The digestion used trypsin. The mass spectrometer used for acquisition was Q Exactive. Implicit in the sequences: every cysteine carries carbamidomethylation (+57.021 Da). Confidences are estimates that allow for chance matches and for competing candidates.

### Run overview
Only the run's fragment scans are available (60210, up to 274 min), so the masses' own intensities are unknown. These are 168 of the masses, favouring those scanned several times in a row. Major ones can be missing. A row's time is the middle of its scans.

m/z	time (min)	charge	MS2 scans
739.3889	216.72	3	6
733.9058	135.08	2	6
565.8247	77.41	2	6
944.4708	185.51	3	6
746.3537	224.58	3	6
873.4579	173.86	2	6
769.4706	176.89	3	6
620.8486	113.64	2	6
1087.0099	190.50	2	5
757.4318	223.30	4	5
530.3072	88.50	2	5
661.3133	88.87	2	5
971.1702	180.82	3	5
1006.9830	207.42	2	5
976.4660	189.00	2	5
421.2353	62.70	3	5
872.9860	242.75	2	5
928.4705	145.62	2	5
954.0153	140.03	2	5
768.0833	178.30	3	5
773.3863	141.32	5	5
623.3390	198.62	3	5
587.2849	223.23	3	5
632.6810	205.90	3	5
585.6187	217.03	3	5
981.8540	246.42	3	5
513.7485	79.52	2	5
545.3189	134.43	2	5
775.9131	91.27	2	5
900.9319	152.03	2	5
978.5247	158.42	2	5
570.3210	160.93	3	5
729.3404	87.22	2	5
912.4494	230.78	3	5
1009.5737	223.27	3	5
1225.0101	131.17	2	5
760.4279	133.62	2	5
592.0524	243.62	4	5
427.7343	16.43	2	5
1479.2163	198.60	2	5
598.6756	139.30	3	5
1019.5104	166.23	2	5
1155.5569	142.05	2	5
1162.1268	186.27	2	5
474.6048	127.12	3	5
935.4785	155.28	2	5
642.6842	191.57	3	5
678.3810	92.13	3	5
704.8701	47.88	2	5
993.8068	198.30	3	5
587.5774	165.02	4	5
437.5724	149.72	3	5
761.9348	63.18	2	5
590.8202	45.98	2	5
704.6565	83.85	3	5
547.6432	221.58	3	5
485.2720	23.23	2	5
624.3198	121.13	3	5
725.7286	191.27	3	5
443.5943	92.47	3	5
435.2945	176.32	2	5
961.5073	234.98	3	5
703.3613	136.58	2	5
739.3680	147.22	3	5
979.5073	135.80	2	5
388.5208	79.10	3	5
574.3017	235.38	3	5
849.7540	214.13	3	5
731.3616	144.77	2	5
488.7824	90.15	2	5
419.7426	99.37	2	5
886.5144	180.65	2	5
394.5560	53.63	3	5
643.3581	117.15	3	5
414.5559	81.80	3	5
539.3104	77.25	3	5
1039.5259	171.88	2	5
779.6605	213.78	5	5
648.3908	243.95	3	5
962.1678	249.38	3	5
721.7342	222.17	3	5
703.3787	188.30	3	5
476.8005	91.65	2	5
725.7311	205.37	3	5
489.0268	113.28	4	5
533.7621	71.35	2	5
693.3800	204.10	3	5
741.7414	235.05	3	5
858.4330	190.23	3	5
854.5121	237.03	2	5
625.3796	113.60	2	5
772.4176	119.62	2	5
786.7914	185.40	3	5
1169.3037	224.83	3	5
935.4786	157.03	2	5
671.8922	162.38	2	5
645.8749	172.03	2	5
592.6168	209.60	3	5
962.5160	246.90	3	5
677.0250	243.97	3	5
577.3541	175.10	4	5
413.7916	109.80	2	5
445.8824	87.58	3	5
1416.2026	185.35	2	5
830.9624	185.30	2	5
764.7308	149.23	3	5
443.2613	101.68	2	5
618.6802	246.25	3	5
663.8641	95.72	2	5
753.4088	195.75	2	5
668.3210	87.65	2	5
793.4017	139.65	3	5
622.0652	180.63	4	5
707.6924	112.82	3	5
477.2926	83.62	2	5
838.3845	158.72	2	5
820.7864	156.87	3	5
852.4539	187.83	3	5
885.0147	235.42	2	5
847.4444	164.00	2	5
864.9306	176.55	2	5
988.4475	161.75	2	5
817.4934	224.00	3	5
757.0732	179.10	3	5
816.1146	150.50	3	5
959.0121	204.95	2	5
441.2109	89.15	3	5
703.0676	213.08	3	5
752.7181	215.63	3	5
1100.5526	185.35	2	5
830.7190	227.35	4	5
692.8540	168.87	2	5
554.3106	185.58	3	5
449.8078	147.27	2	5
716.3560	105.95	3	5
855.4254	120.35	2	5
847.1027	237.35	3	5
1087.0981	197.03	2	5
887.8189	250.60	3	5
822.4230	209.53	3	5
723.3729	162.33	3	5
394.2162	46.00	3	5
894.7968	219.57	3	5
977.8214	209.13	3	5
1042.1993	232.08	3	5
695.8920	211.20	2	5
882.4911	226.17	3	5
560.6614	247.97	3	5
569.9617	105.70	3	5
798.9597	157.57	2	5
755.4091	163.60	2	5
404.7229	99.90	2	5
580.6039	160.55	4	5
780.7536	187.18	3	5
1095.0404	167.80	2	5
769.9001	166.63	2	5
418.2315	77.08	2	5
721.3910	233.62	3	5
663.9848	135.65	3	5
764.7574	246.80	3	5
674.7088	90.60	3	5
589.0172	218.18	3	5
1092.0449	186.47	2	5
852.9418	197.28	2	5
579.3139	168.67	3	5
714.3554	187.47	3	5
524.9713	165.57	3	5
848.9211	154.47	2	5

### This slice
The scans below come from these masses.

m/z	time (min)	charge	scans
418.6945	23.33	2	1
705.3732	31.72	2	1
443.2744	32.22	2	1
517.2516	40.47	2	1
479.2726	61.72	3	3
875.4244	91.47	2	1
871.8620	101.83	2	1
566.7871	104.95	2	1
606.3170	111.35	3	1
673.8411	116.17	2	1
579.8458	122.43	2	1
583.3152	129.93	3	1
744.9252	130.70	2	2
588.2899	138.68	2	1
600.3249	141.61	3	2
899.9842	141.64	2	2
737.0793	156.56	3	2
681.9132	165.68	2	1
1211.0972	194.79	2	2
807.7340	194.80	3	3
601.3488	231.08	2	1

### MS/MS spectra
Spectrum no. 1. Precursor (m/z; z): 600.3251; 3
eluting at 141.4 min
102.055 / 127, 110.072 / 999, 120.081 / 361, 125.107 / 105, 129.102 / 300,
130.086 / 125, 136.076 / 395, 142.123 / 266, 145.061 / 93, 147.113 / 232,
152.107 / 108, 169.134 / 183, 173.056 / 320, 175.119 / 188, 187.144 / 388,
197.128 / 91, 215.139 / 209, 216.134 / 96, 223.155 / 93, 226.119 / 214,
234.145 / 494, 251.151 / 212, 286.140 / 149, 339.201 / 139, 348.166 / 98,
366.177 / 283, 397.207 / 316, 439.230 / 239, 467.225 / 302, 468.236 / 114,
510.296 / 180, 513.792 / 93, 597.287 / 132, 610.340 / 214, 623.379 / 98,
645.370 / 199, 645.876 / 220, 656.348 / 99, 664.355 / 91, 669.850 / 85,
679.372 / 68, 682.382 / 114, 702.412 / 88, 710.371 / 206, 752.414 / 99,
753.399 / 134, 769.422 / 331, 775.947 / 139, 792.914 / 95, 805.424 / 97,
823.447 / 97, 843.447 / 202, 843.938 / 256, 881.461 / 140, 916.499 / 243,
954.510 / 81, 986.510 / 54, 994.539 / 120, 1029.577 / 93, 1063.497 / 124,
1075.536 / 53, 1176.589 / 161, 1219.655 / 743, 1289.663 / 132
Annotation: 102.055 -> imm. E, 110.072 -> imm. H, 129.102 -> y1-H2O, 130.086 -> y1-NH3, 136.076 -> imm. Y, 147.113 -> y1, 187.144 -> a2, 197.128 -> b2-H2O, 215.139 -> b2, 216.134 -> y2-H2O, 223.155 -> internal-LH-CO, 226.119 -> internal-PQ, 234.145 -> y2, 251.151 -> internal-LH, 339.201 -> internal-PQI, 366.177 -> internal-DLH, 397.207 -> y3, 467.225 -> internal-TDLH, 510.296 -> y4, 597.287 -> internal-PQIEE, 610.340 -> y10(2+), 623.379 -> y5, 669.850 -> y11-H2O(2+), 710.371 -> internal-PQIEEL, 752.414 -> y6, 792.914 -> y13(2+), 805.424 -> b7, 843.447 -> y14(2+), 881.461 -> y7, 994.539 -> y8, 1176.589 -> b10, 1219.655 -> y10, 1289.663 -> b11
Peptide: LTDLHPQIEELLYSK
Reliability: 0.99

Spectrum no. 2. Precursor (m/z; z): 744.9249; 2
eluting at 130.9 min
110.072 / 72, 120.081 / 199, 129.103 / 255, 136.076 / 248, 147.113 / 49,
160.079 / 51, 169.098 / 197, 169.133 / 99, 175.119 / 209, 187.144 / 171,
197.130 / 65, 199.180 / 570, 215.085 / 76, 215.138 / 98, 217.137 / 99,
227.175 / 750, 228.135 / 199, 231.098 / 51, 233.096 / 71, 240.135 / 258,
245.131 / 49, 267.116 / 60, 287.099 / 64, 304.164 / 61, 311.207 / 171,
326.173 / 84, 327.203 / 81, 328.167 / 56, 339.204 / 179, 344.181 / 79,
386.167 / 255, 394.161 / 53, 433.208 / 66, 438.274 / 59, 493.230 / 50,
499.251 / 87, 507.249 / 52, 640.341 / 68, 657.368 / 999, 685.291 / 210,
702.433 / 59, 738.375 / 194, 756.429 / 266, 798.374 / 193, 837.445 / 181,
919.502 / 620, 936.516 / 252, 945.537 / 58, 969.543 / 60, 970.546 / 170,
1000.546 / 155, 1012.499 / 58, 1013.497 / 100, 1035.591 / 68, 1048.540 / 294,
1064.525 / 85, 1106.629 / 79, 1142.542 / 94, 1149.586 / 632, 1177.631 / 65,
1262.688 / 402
Annotation: 136.076 -> imm. Y, 169.133 -> internal-VP-CO, 175.119 -> y1, 187.144 -> internal-IT-CO, 197.130 -> internal-VP, 199.180 -> a2, 215.138 -> internal-IT, 227.175 -> b2, 231.098 -> internal-TE, 326.173 -> internal-ITE-H2O, 344.181 -> internal-ITE, 394.161 -> internal-TEY, 493.230 -> internal-TEYV, 640.341 -> y6-NH3, 657.368 -> y6, 756.429 -> y7, 919.502 -> y8, 1048.540 -> y9, 1149.586 -> y10, 1262.688 -> y11
Peptide: IIITEYVPNGTLR
Reliability: 0.99

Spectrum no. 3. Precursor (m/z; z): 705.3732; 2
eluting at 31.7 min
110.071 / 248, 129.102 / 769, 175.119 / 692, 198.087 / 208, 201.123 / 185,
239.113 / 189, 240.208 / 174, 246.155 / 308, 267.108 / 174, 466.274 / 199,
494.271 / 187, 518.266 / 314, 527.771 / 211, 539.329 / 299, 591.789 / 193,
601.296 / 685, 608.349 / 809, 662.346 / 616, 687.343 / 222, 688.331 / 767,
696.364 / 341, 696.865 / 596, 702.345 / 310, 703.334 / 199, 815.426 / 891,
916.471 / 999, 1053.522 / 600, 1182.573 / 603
Annotation: 110.071 -> imm. H, 175.119 -> y1, 239.113 -> internal-HT, 246.155 -> y2, 267.108 -> internal-EH, 466.274 -> a4, 494.271 -> b4, 518.266 -> y9-H2O(2+), 591.789 -> y10(2+), 601.296 -> y5, 696.364 -> precursor-H2O(2+), 696.865 -> precursor-NH3(2+), 702.345 -> y6, 815.426 -> y7, 916.471 -> y8, 1053.522 -> y9, 1182.573 -> y10
Peptide: KVEHTLTPEEAR
Reliability: 0.99

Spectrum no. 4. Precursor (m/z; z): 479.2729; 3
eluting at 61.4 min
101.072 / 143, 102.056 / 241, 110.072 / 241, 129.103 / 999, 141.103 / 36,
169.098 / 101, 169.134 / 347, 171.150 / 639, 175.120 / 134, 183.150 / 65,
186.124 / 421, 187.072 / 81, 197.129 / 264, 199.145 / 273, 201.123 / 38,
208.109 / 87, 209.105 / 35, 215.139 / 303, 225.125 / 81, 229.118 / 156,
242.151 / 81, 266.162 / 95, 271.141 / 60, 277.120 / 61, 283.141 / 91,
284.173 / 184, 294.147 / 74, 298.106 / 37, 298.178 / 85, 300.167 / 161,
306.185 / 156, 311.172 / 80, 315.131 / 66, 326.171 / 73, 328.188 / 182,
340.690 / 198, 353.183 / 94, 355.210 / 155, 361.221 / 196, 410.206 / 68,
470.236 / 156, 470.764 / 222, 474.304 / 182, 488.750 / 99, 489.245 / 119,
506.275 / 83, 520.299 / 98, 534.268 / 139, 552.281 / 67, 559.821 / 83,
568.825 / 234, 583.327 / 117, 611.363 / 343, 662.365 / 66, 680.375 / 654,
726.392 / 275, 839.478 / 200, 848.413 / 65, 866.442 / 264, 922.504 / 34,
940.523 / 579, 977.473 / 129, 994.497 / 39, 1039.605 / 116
Annotation: 110.072 -> imm. H, 169.098 -> b2-NH3, 175.120 -> y1, 186.124 -> b2, 283.141 -> b3-NH3, 298.178 -> internal-PVT, 300.167 -> b3, 306.185 -> y5(2+), 311.172 -> internal-NPV, 361.221 -> y3, 470.764 -> y8(2+), 474.304 -> y4, 520.299 -> y9(2+), 559.821 -> y10-H2O(2+), 568.825 -> y10(2+), 611.363 -> y5, 726.392 -> y6, 839.478 -> y7, 922.504 -> y8-H2O, 940.523 -> y8
Peptide: GKNPVTLDHLSVR
Reliability: 0.99

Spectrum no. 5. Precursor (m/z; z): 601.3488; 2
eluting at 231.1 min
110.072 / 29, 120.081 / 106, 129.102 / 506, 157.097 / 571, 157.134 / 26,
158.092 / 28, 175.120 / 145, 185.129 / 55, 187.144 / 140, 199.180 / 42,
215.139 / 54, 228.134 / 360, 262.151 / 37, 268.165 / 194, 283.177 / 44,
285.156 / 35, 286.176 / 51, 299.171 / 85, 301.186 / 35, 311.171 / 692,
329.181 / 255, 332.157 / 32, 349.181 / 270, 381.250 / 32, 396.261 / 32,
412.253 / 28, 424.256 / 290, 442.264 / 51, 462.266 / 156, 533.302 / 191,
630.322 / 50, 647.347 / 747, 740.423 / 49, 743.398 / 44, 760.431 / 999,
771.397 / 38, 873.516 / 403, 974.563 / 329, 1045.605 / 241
Annotation: 129.102 -> a1, 157.097 -> b1, 157.134 -> internal-AI-CO, 158.092 -> y1-NH3, 175.120 -> y1, 185.129 -> internal-AI, 187.144 -> internal-TL-CO, 215.139 -> internal-TL, 228.134 -> b2, 262.151 -> y2, 268.165 -> internal-ATL-H2O, 286.176 -> internal-ATL, 299.171 -> internal-LNA, 301.186 -> a3, 311.171 -> b3-H2O, 329.181 -> b3, 332.157 -> y3-NH3, 349.181 -> y3, 412.253 -> internal-LLNA, 424.256 -> b4-H2O, 442.264 -> b4, 462.266 -> y4, 533.302 -> y5, 630.322 -> y6-NH3, 647.347 -> y6, 740.423 -> b7, 743.398 -> y7-NH3, 760.431 -> y7, 873.516 -> y8, 974.563 -> y9, 1045.605 -> y10
Peptide: (carb)-LATLLNAISSR
Reliability: 0.90

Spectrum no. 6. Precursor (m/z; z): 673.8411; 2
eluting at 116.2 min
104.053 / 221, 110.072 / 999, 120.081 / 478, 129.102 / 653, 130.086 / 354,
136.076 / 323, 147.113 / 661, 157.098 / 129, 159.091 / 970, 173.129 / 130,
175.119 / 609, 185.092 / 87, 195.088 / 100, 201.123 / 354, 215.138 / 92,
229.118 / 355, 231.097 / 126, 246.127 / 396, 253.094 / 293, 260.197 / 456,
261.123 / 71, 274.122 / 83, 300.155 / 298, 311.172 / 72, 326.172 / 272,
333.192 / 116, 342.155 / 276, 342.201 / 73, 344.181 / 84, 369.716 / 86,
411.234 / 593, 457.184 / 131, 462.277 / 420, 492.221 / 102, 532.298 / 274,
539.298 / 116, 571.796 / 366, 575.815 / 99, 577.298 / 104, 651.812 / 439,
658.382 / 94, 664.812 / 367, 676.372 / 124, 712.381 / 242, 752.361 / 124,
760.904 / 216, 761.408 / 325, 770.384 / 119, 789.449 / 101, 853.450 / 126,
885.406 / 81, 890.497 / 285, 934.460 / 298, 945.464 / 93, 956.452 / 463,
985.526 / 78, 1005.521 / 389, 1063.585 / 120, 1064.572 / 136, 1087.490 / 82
Annotation: nothing assigned
Peptide: unassigned

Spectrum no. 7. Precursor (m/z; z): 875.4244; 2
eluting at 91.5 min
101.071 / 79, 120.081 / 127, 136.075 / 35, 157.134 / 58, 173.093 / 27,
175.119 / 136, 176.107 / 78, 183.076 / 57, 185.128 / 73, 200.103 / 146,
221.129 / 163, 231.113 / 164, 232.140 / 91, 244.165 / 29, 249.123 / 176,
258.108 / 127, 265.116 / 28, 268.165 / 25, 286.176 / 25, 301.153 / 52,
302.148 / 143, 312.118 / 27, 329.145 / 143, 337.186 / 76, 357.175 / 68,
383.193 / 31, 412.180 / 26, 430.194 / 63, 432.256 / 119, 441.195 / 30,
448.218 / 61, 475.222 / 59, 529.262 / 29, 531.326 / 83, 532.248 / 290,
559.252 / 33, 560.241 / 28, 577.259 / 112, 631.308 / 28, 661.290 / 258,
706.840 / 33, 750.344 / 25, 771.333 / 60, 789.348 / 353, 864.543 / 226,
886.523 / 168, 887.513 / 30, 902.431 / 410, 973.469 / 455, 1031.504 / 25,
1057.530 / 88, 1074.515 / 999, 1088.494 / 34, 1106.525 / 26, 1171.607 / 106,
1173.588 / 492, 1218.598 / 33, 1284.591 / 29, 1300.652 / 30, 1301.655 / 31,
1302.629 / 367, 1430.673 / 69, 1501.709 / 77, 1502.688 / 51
Annotation: 101.071 -> imm. Q, 120.081 -> imm. F, 157.134 -> internal-AL-CO, 173.093 -> internal-TA, 175.119 -> y1, 185.128 -> internal-AL, 200.103 -> internal-AQ, 221.129 -> a2, 231.113 -> b2-H2O, 249.123 -> b2, 258.108 -> internal-QE, 268.165 -> internal-TAL-H2O, 286.176 -> internal-TAL, 301.153 -> internal-TAQ, 302.148 -> b3-H2O, 329.145 -> internal-AQE, 357.175 -> internal-QEV, 430.194 -> internal-TAQE, 448.218 -> b4, 475.222 -> y4, 532.248 -> y5, 559.252 -> b5-H2O, 560.241 -> b5-NH3, 577.259 -> b5, 661.290 -> y6, 706.840 -> y13-H2O(2+), 771.333 -> y7-H2O, 789.348 -> y7, 902.431 -> y8, 973.469 -> y9, 1074.515 -> y10, 1173.588 -> y11, 1218.598 -> b11, 1302.629 -> y12, 1430.673 -> y13, 1501.709 -> y14
Peptide: FTAQEVTALQEGGNER
Reliability: 0.99

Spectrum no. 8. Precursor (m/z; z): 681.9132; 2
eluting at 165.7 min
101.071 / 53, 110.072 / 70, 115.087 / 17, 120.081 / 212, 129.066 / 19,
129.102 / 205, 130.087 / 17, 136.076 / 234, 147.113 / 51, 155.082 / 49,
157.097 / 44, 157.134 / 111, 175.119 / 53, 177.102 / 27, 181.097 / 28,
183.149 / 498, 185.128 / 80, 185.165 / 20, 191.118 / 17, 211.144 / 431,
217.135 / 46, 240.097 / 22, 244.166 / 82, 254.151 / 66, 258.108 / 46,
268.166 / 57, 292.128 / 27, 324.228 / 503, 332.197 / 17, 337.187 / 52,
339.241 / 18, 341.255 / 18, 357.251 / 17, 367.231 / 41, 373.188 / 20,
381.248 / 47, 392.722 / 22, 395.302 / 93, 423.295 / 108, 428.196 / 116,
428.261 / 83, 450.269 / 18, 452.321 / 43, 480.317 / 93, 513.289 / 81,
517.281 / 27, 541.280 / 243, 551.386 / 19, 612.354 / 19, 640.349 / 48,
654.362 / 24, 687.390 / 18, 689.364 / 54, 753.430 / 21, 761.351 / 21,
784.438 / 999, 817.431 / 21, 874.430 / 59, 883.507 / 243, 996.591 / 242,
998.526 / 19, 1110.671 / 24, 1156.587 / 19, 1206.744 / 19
Annotation: 129.102 -> a2, 130.087 -> y1-NH3, 147.113 -> y1, 157.097 -> b2, 244.166 -> y2, 254.151 -> b3, 268.166 -> internal-PGL, 324.228 -> internal-PIL, 339.241 -> y3-H2O, 357.251 -> y3, 367.231 -> b4, 392.722 -> y7(2+), 423.295 -> internal-VPIL, 428.196 -> internal-PGLC, 452.321 -> a5, 480.317 -> b5, 517.281 -> y4, 541.280 -> internal-PGLCL, 687.390 -> y6, 784.438 -> y7, 883.507 -> y8, 996.591 -> y9
Peptide: GVPILVPGLCLPK
Reliability: 0.99

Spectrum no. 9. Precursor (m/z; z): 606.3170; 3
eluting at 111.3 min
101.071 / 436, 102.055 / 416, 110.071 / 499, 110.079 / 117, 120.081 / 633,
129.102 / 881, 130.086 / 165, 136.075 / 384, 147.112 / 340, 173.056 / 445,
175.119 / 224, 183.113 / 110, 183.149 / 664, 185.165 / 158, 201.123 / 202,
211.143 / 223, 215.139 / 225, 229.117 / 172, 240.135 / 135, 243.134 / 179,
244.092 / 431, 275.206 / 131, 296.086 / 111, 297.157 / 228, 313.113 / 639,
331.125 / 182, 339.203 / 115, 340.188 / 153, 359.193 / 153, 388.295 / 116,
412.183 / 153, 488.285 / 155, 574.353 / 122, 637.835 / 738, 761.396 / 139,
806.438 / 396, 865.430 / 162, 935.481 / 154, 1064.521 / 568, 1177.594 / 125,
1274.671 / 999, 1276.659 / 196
Annotation: 101.071 -> imm. Q, 102.055 -> imm. E, 129.102 -> y1-H2O, 130.086 -> y1-NH3, 147.112 -> y1, 201.123 -> a2, 229.117 -> b2, 275.206 -> y2, 313.113 -> internal-DQS-H2O, 331.125 -> internal-DQS, 340.188 -> internal-PIE, 388.295 -> y3, 574.353 -> y5, 637.835 -> y11(2+), 806.438 -> y7, 865.430 -> b8-NH3, 935.481 -> y8, 1064.521 -> y9, 1177.594 -> y10, 1274.671 -> y11
Peptide: IDQSVPIEETMGELKK
Reliability: 0.99

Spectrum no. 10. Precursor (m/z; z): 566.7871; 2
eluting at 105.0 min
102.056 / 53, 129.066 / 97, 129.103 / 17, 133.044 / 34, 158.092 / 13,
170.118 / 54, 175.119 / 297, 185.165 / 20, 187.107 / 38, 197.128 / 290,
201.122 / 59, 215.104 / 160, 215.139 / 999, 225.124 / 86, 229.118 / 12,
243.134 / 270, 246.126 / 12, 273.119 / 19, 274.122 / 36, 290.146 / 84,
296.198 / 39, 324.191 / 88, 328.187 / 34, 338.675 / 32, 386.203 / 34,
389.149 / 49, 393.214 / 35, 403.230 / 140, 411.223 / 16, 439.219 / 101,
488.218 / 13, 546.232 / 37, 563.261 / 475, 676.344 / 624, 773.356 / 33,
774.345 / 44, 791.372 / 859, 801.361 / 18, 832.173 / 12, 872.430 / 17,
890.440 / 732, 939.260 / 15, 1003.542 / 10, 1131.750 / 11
Annotation: 102.056 -> a1, 133.044 -> imm. C(cam), 158.092 -> y1-NH3, 175.119 -> y1, 187.107 -> internal-VD-CO, 201.122 -> internal-DL-CO, 215.104 -> internal-VD, 215.139 -> a2, 225.124 -> b2-H2O, 229.118 -> internal-DL, 243.134 -> b2, 246.126 -> internal-LC-CO, 273.119 -> y2-NH3, 274.122 -> internal-LC, 290.146 -> y2, 324.191 -> b3-H2O, 328.187 -> internal-IVD, 338.675 -> y5(2+), 386.203 -> y3-NH3, 389.149 -> internal-DLC, 403.230 -> y3, 439.219 -> b4-H2O, 488.218 -> internal-VDLC, 546.232 -> y4-NH3, 563.261 -> y4, 676.344 -> y5, 773.356 -> y6-H2O, 774.345 -> y6-NH3, 791.372 -> y6, 872.430 -> y7-H2O, 890.440 -> y7
Peptide: EIVDLCLDR
Reliability: 0.99

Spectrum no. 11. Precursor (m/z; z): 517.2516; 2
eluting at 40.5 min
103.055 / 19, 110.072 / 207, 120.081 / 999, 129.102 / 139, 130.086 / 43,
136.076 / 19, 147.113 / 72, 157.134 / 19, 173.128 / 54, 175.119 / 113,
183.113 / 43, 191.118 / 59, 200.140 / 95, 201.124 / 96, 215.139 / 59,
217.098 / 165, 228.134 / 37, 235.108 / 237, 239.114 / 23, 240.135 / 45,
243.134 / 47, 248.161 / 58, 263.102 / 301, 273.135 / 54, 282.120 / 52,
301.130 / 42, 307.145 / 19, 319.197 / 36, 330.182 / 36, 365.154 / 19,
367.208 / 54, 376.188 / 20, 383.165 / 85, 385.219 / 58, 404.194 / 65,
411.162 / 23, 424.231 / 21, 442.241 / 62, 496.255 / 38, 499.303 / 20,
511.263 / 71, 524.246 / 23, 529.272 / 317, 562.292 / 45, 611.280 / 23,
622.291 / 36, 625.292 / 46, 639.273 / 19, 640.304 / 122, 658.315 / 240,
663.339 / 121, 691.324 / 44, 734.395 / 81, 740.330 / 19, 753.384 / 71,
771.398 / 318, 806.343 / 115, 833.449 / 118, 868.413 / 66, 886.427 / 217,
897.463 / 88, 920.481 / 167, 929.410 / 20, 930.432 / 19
Annotation: 110.072 -> imm. H, 120.081 -> imm. F, 129.102 -> y1-H2O, 130.086 -> y1-NH3, 147.113 -> y1, 215.139 -> internal-LE-CO, 235.108 -> a2, 239.114 -> internal-HT, 243.134 -> internal-LE, 248.161 -> y2, 263.102 -> b2, 282.120 -> internal-SGH, 367.208 -> y3-H2O, 376.188 -> b3, 383.165 -> internal-SGHT, 385.219 -> y3, 411.162 -> internal-ESGH, 424.231 -> y4-H2O, 442.241 -> y4, 511.263 -> y5-H2O, 529.272 -> y5, 640.304 -> y6-H2O, 658.315 -> y6, 753.384 -> y7-H2O, 771.398 -> y7, 868.413 -> y8-H2O, 886.427 -> y8
Peptide: FDLESGHTK
Reliability: 0.99
Probable co-eluting peptide: ISGLTSQATR, charge 2, m/z 517.29; its peaks: 175.119 -> y1, 201.124 -> b2, 562.292 -> y5, 663.339 -> y6, 833.449 -> y8, 920.481 -> y9

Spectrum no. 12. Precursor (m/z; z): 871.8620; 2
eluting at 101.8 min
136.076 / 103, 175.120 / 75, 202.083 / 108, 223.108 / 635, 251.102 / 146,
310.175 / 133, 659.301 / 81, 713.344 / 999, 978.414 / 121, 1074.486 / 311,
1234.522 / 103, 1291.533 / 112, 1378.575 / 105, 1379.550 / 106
Annotation: 136.076 -> imm. Y, 202.083 -> internal-NS, 223.108 -> a2, 251.102 -> b2, 310.175 -> y2, 659.301 -> y5, 1074.486 -> y10, 1234.522 -> y11, 1291.533 -> y12, 1378.575 -> y13
Peptide: SYNSGCGGGLMDYAYK
Reliability: 0.90

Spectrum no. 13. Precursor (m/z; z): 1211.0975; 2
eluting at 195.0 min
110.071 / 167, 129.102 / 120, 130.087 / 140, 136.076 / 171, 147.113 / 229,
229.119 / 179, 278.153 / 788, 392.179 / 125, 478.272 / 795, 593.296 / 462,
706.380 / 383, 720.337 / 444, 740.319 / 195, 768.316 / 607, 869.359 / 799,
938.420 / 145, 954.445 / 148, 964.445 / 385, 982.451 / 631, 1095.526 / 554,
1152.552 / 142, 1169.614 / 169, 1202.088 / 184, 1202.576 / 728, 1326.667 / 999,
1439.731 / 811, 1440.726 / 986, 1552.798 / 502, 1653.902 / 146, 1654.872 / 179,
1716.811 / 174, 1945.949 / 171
Annotation: 110.071 -> imm. H, 129.102 -> y1-H2O, 130.087 -> y1-NH3, 136.076 -> imm. Y, 147.113 -> y1, 229.119 -> b2, 278.153 -> y2, 392.179 -> internal-YLD, 478.272 -> y4, 593.296 -> y5, 706.380 -> y6, 720.337 -> b14(2+), 740.319 -> a7, 768.316 -> b7, 869.359 -> b8, 964.445 -> b9-H2O, 982.451 -> b9, 1095.526 -> b10, 1152.552 -> b11, 1202.088 -> precursor-H2O(2+), 1202.576 -> precursor-NH3(2+), 1326.667 -> y12, 1439.731 -> y13, 1440.726 -> y13 iso1, 1552.798 -> y14, 1653.902 -> y15
Peptide: VEESGEHTILGTGELYLDSIMK
Reliability: 0.99

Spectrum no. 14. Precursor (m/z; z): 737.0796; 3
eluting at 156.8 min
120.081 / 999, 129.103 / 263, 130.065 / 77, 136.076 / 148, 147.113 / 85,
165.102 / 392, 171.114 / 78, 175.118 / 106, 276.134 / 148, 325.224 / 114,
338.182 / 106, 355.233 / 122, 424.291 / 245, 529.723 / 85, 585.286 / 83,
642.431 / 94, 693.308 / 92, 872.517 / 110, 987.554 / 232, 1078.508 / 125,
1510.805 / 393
Annotation: 120.081 -> imm. F, 175.118 -> y1, 276.134 -> b2, 325.224 -> internal-PVK, 355.233 -> internal-IQI, 424.291 -> internal-PVKV, 642.431 -> y5, 872.517 -> y7, 987.554 -> y8, 1510.805 -> y13
Peptide: FQPVKVPEPTVDETIQILR
Reliability: 0.90

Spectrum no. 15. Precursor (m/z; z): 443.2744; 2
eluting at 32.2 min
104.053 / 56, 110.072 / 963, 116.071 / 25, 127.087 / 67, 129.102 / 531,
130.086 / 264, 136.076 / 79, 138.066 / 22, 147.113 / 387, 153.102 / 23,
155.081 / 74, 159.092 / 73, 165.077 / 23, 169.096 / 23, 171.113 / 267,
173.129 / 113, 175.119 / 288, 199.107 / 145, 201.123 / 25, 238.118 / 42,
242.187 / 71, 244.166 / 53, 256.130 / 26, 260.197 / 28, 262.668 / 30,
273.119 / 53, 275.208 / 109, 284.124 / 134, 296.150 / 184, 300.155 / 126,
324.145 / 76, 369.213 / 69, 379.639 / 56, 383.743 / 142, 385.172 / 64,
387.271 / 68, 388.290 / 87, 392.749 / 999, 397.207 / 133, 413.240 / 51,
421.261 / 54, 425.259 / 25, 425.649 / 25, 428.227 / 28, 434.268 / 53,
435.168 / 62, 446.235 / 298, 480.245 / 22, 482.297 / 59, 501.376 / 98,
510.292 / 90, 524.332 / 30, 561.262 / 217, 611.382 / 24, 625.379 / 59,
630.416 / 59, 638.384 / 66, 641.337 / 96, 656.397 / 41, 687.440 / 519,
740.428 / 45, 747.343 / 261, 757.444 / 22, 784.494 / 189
Annotation: 127.087 -> internal-PG-CO, 129.102 -> y1-H2O, 130.086 -> y1-NH3, 147.113 -> y1, 155.081 -> internal-PG, 171.113 -> a2, 199.107 -> b2, 238.118 -> b3-H2O, 242.187 -> internal-LK, 256.130 -> b3, 275.208 -> y2, 284.124 -> internal-PGE, 300.155 -> internal-GEI, 383.743 -> y7-H2O(2+), 385.172 -> b4, 388.290 -> y3, 392.749 -> y7(2+), 397.207 -> internal-PGEI, 413.240 -> internal-GEIL, 434.268 -> precursor-H2O(2+), 480.245 -> b5-H2O, 501.376 -> y4, 510.292 -> internal-PGEIL, 630.416 -> y5, 638.384 -> internal-PGEILK, 687.440 -> y6, 784.494 -> y7
Peptide: TPGEILKK
Reliability: 0.99

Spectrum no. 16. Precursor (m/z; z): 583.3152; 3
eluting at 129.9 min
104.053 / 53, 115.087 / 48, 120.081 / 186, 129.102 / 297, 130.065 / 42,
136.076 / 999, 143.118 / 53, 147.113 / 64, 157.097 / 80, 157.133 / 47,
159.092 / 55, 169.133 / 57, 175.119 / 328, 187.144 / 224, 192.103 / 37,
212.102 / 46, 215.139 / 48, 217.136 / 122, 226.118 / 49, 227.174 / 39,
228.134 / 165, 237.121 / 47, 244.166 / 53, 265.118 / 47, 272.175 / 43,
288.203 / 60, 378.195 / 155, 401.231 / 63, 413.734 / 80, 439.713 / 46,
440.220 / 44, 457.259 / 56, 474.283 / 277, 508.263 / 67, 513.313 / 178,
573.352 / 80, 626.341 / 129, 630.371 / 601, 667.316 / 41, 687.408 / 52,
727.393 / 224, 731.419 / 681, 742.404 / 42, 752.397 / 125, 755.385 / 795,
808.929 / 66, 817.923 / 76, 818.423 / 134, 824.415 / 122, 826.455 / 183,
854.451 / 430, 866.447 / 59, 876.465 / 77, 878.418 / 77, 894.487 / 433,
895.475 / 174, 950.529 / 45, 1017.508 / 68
Annotation: 104.053 -> imm. M, 129.102 -> internal-GV-CO, 136.076 -> imm. Y, 157.097 -> internal-GV, 159.092 -> imm. W, 175.119 -> y1, 217.136 -> a2, 226.118 -> internal-PQ, 237.121 -> internal-YT-CO, 265.118 -> internal-YT, 288.203 -> y2, 378.195 -> b6(2+), 401.231 -> b3, 457.259 -> y3-NH3, 474.283 -> y3, 573.352 -> y4, 626.341 -> b5, 630.371 -> y5, 727.393 -> a6, 731.419 -> y6, 752.397 -> y12(2+), 755.385 -> b6, 808.929 -> y13-H2O(2+), 817.923 -> y13(2+), 818.423 -> y13(2+) iso1, 826.455 -> a7, 854.451 -> b7, 876.465 -> y7-H2O, 894.487 -> y7, 1017.508 -> b8
Peptide: IMRPQQ(deam)VYTGVWLR
Reliability: 0.95

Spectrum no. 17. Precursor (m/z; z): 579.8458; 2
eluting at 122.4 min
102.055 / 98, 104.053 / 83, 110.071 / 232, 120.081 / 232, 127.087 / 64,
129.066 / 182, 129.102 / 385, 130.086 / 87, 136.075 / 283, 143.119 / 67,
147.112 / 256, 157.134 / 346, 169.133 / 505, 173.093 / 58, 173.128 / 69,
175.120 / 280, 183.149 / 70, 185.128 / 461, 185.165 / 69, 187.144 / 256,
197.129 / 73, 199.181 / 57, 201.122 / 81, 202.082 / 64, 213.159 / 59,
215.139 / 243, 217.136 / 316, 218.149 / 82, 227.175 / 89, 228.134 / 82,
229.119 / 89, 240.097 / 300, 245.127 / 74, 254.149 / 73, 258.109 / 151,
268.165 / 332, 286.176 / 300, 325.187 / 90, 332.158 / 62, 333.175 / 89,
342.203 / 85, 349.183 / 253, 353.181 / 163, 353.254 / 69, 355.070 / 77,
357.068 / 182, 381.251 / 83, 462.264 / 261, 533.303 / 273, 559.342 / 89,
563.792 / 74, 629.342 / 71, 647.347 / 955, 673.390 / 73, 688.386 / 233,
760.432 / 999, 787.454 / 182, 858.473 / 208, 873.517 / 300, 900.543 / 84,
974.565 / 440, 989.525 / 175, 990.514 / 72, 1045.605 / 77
Relative to scan 5, the neutral mass is about 43.01 Da lighter. Shared peaks include scan 5's y3, y4, y5, y6, y7, y8, y9 and y10. Moved by the same mass: that scan's b2 to 185.128, b3 to 286.176.
Annotation: 157.134 -> a2, 173.093 -> internal-AT, 173.128 -> internal-IS-CO, 175.120 -> y1, 185.128 -> b2, 187.144 -> internal-TL-CO, 197.129 -> internal-TL-H2O, 199.181 -> internal-LL-CO, 201.122 -> internal-IS, 215.139 -> internal-TL, 227.175 -> internal-LL, 228.134 -> internal-LN, 245.127 -> y2-NH3, 268.165 -> b3-H2O, 286.176 -> b3, 332.158 -> y3-NH3, 349.183 -> y3, 381.251 -> b4-H2O, 462.264 -> y4, 533.303 -> y5, 629.342 -> y6-H2O, 647.347 -> y6, 760.432 -> y7, 873.517 -> y8, 974.565 -> y9, 1045.605 -> y10
Peptide: LATLLNAISSR
Reliability: 0.99

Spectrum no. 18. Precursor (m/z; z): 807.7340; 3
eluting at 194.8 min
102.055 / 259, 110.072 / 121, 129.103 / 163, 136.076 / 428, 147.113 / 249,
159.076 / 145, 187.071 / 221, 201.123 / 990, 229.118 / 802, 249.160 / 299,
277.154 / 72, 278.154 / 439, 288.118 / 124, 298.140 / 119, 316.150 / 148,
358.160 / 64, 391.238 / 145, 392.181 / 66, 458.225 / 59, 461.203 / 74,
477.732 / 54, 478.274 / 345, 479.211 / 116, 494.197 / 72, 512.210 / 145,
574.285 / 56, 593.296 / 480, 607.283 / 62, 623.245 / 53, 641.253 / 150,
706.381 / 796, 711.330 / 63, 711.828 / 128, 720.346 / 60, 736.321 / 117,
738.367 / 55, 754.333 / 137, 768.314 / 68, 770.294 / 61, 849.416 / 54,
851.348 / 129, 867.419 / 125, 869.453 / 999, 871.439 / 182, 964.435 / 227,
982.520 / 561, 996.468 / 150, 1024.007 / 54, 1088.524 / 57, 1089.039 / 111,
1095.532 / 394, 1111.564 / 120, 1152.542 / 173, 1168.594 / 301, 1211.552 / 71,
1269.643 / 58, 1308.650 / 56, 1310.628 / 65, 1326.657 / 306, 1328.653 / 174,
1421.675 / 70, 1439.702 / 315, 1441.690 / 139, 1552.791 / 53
Same neutral mass as scan 13, at another charge and at about the same time. Recurring here: that scan's b11, b14(2+), y1, y2, y4, y5, y6 and y12.
Annotation: 102.055 -> imm. E, 110.072 -> imm. H, 129.103 -> y1-H2O, 136.076 -> imm. Y, 147.113 -> y1, 159.076 -> internal-GT, 187.071 -> internal-GE, 201.123 -> a2, 229.118 -> b2, 249.160 -> internal-LY-CO, 277.154 -> internal-LY, 278.154 -> y2, 288.118 -> internal-TGE, 298.140 -> internal-LDS-H2O, 316.150 -> internal-LDS, 358.160 -> b3, 391.238 -> y3, 392.181 -> internal-YLD, 478.274 -> y4, 479.211 -> internal-YLDS, 593.296 -> y5, 706.381 -> y6, 711.330 -> b14-H2O(2+), 720.346 -> b14(2+), 768.314 -> b7, 849.416 -> b16-H2O(2+), 851.348 -> b8-H2O, 869.453 -> y7, 964.435 -> b9-H2O, 982.520 -> y8, 1024.007 -> y19-NH3(2+), 1088.524 -> y20-NH3(2+), 1095.532 -> b10, 1111.564 -> y9, 1152.542 -> b11, 1168.594 -> y10, 1269.643 -> y11, 1308.650 -> y12-H2O, 1310.628 -> b13, 1326.657 -> y12, 1421.675 -> b14-H2O
Peptide: VEESGEHTILGTGELYLDSIMK
Reliability: 0.99

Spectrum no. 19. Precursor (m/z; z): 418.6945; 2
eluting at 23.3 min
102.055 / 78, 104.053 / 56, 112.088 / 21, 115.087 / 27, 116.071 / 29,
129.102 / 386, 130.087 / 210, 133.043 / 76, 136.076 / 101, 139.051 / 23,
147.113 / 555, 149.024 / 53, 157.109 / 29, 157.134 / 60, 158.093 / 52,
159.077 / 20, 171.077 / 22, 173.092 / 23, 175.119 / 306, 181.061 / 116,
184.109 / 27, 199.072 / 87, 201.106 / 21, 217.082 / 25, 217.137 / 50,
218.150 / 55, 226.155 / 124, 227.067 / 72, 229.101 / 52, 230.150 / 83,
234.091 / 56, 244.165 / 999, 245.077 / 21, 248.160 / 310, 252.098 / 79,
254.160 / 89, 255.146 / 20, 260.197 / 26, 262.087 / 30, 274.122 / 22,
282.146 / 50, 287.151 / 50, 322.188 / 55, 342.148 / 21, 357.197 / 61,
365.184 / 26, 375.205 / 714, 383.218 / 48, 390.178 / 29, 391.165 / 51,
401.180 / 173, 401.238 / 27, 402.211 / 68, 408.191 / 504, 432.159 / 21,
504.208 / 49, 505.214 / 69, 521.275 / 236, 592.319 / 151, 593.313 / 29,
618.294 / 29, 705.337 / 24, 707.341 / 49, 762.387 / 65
Annotation: 102.055 -> a1, 129.102 -> y1-H2O, 130.087 -> y1-NH3, 133.043 -> imm. C(cam), 147.113 -> y1, 217.082 -> a2, 227.067 -> b2-H2O, 230.150 -> y2-H2O, 245.077 -> b2, 248.160 -> y2, 390.178 -> y3-H2O, 391.165 -> y3-NH3, 408.191 -> y3, 521.275 -> y4, 592.319 -> y5, 707.341 -> y6
Peptide: EDALCTK
Reliability: 0.99

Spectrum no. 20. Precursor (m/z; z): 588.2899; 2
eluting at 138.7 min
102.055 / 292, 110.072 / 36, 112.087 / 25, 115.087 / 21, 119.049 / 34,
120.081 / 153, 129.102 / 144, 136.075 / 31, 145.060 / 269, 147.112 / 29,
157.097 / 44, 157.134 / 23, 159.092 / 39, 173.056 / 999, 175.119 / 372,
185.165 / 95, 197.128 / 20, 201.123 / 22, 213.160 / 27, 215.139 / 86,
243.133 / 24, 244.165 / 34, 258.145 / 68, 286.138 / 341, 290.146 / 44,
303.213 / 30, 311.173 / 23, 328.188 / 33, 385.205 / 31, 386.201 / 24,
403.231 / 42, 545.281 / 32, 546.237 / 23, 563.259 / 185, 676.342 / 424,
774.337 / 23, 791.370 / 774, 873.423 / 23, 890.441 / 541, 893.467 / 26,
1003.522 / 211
Compared with scan 10, the neutral mass is about 43.01 Da heavier. Recurring here: that scan's y1, y2, y3, y4, y5, y6 and y7. Shifted by that mass: that scan's b2 to 286.138.
Annotation: 102.055 -> imm. E, 112.087 -> imm. R-NH3, 145.060 -> a1, 173.056 -> b1, 175.119 -> y1, 185.165 -> internal-IV-CO, 213.160 -> internal-IV, 258.145 -> a2, 286.138 -> b2, 290.146 -> y2, 328.188 -> internal-IVD, 385.205 -> b3, 386.201 -> y3-NH3, 403.231 -> y3, 546.237 -> y4-NH3, 563.259 -> y4, 676.342 -> y5, 774.337 -> y6-NH3, 791.370 -> y6, 890.441 -> y7, 1003.522 -> y8
Peptide: (carb)-EIVDLCLDR
Reliability: 0.90

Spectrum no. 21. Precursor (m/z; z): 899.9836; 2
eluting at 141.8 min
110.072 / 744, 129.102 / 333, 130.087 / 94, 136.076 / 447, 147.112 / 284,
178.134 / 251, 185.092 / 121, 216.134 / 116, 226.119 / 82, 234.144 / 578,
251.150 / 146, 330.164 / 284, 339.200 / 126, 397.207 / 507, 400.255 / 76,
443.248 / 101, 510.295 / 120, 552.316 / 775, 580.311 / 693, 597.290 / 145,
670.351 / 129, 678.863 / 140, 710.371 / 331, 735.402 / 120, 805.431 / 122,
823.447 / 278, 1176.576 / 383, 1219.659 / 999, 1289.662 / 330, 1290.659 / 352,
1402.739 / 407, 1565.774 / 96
The same neutral mass as scan 1, in a different charge state and at about the same time. The peaks in common include scan 1's b7, b10, b11, y1, y2, y3, y4 and y10.
Annotation: 110.072 -> imm. H, 129.102 -> y1-H2O, 130.087 -> y1-NH3, 136.076 -> imm. Y, 147.112 -> y1, 216.134 -> y2-H2O, 226.119 -> internal-PQ, 234.144 -> y2, 251.150 -> internal-LH, 330.164 -> b3, 339.200 -> internal-PQI, 397.207 -> y3, 443.248 -> b4, 510.295 -> y4, 552.316 -> a5, 580.311 -> b5, 597.290 -> internal-PQIEE, 670.351 -> y11-NH3(2+), 678.863 -> y11(2+), 710.371 -> internal-PQIEEL, 735.402 -> y12(2+), 805.431 -> b7, 1176.576 -> b10, 1219.659 -> y10, 1289.662 -> b11, 1290.659 -> b11 iso1, 1402.739 -> b12
Peptide: LTDLHPQIEELLYSK
Reliability: 0.99

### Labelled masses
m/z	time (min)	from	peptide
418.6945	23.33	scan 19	EDALCTK
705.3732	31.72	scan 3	KVEHTLTPEEAR
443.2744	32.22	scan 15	TPGEILKK
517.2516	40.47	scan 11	FDLESGHTK
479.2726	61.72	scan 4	GKNPVTLDHLSVR
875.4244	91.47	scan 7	FTAQEVTALQEGGNER
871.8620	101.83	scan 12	SYNSGCGGGLMDYAYK
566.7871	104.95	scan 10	EIVDLCLDR
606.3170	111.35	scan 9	IDQSVPIEETMGELKK
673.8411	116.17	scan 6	not assigned
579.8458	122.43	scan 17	LATLLNAISSR
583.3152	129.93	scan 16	IMRPQQ(deam)VYTGVWLR
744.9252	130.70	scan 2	IIITEYVPNGTLR
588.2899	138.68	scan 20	(carb)-EIVDLCLDR
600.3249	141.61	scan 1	LTDLHPQIEELLYSK
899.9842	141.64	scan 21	LTDLHPQIEELLYSK
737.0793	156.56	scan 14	FQPVKVPEPTVDETIQILR
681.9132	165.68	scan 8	GVPILVPGLCLPK
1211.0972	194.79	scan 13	VEESGEHTILGTGELYLDSIMK
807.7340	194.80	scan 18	VEESGEHTILGTGELYLDSIMK
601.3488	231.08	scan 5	(carb)-LATLLNAISSR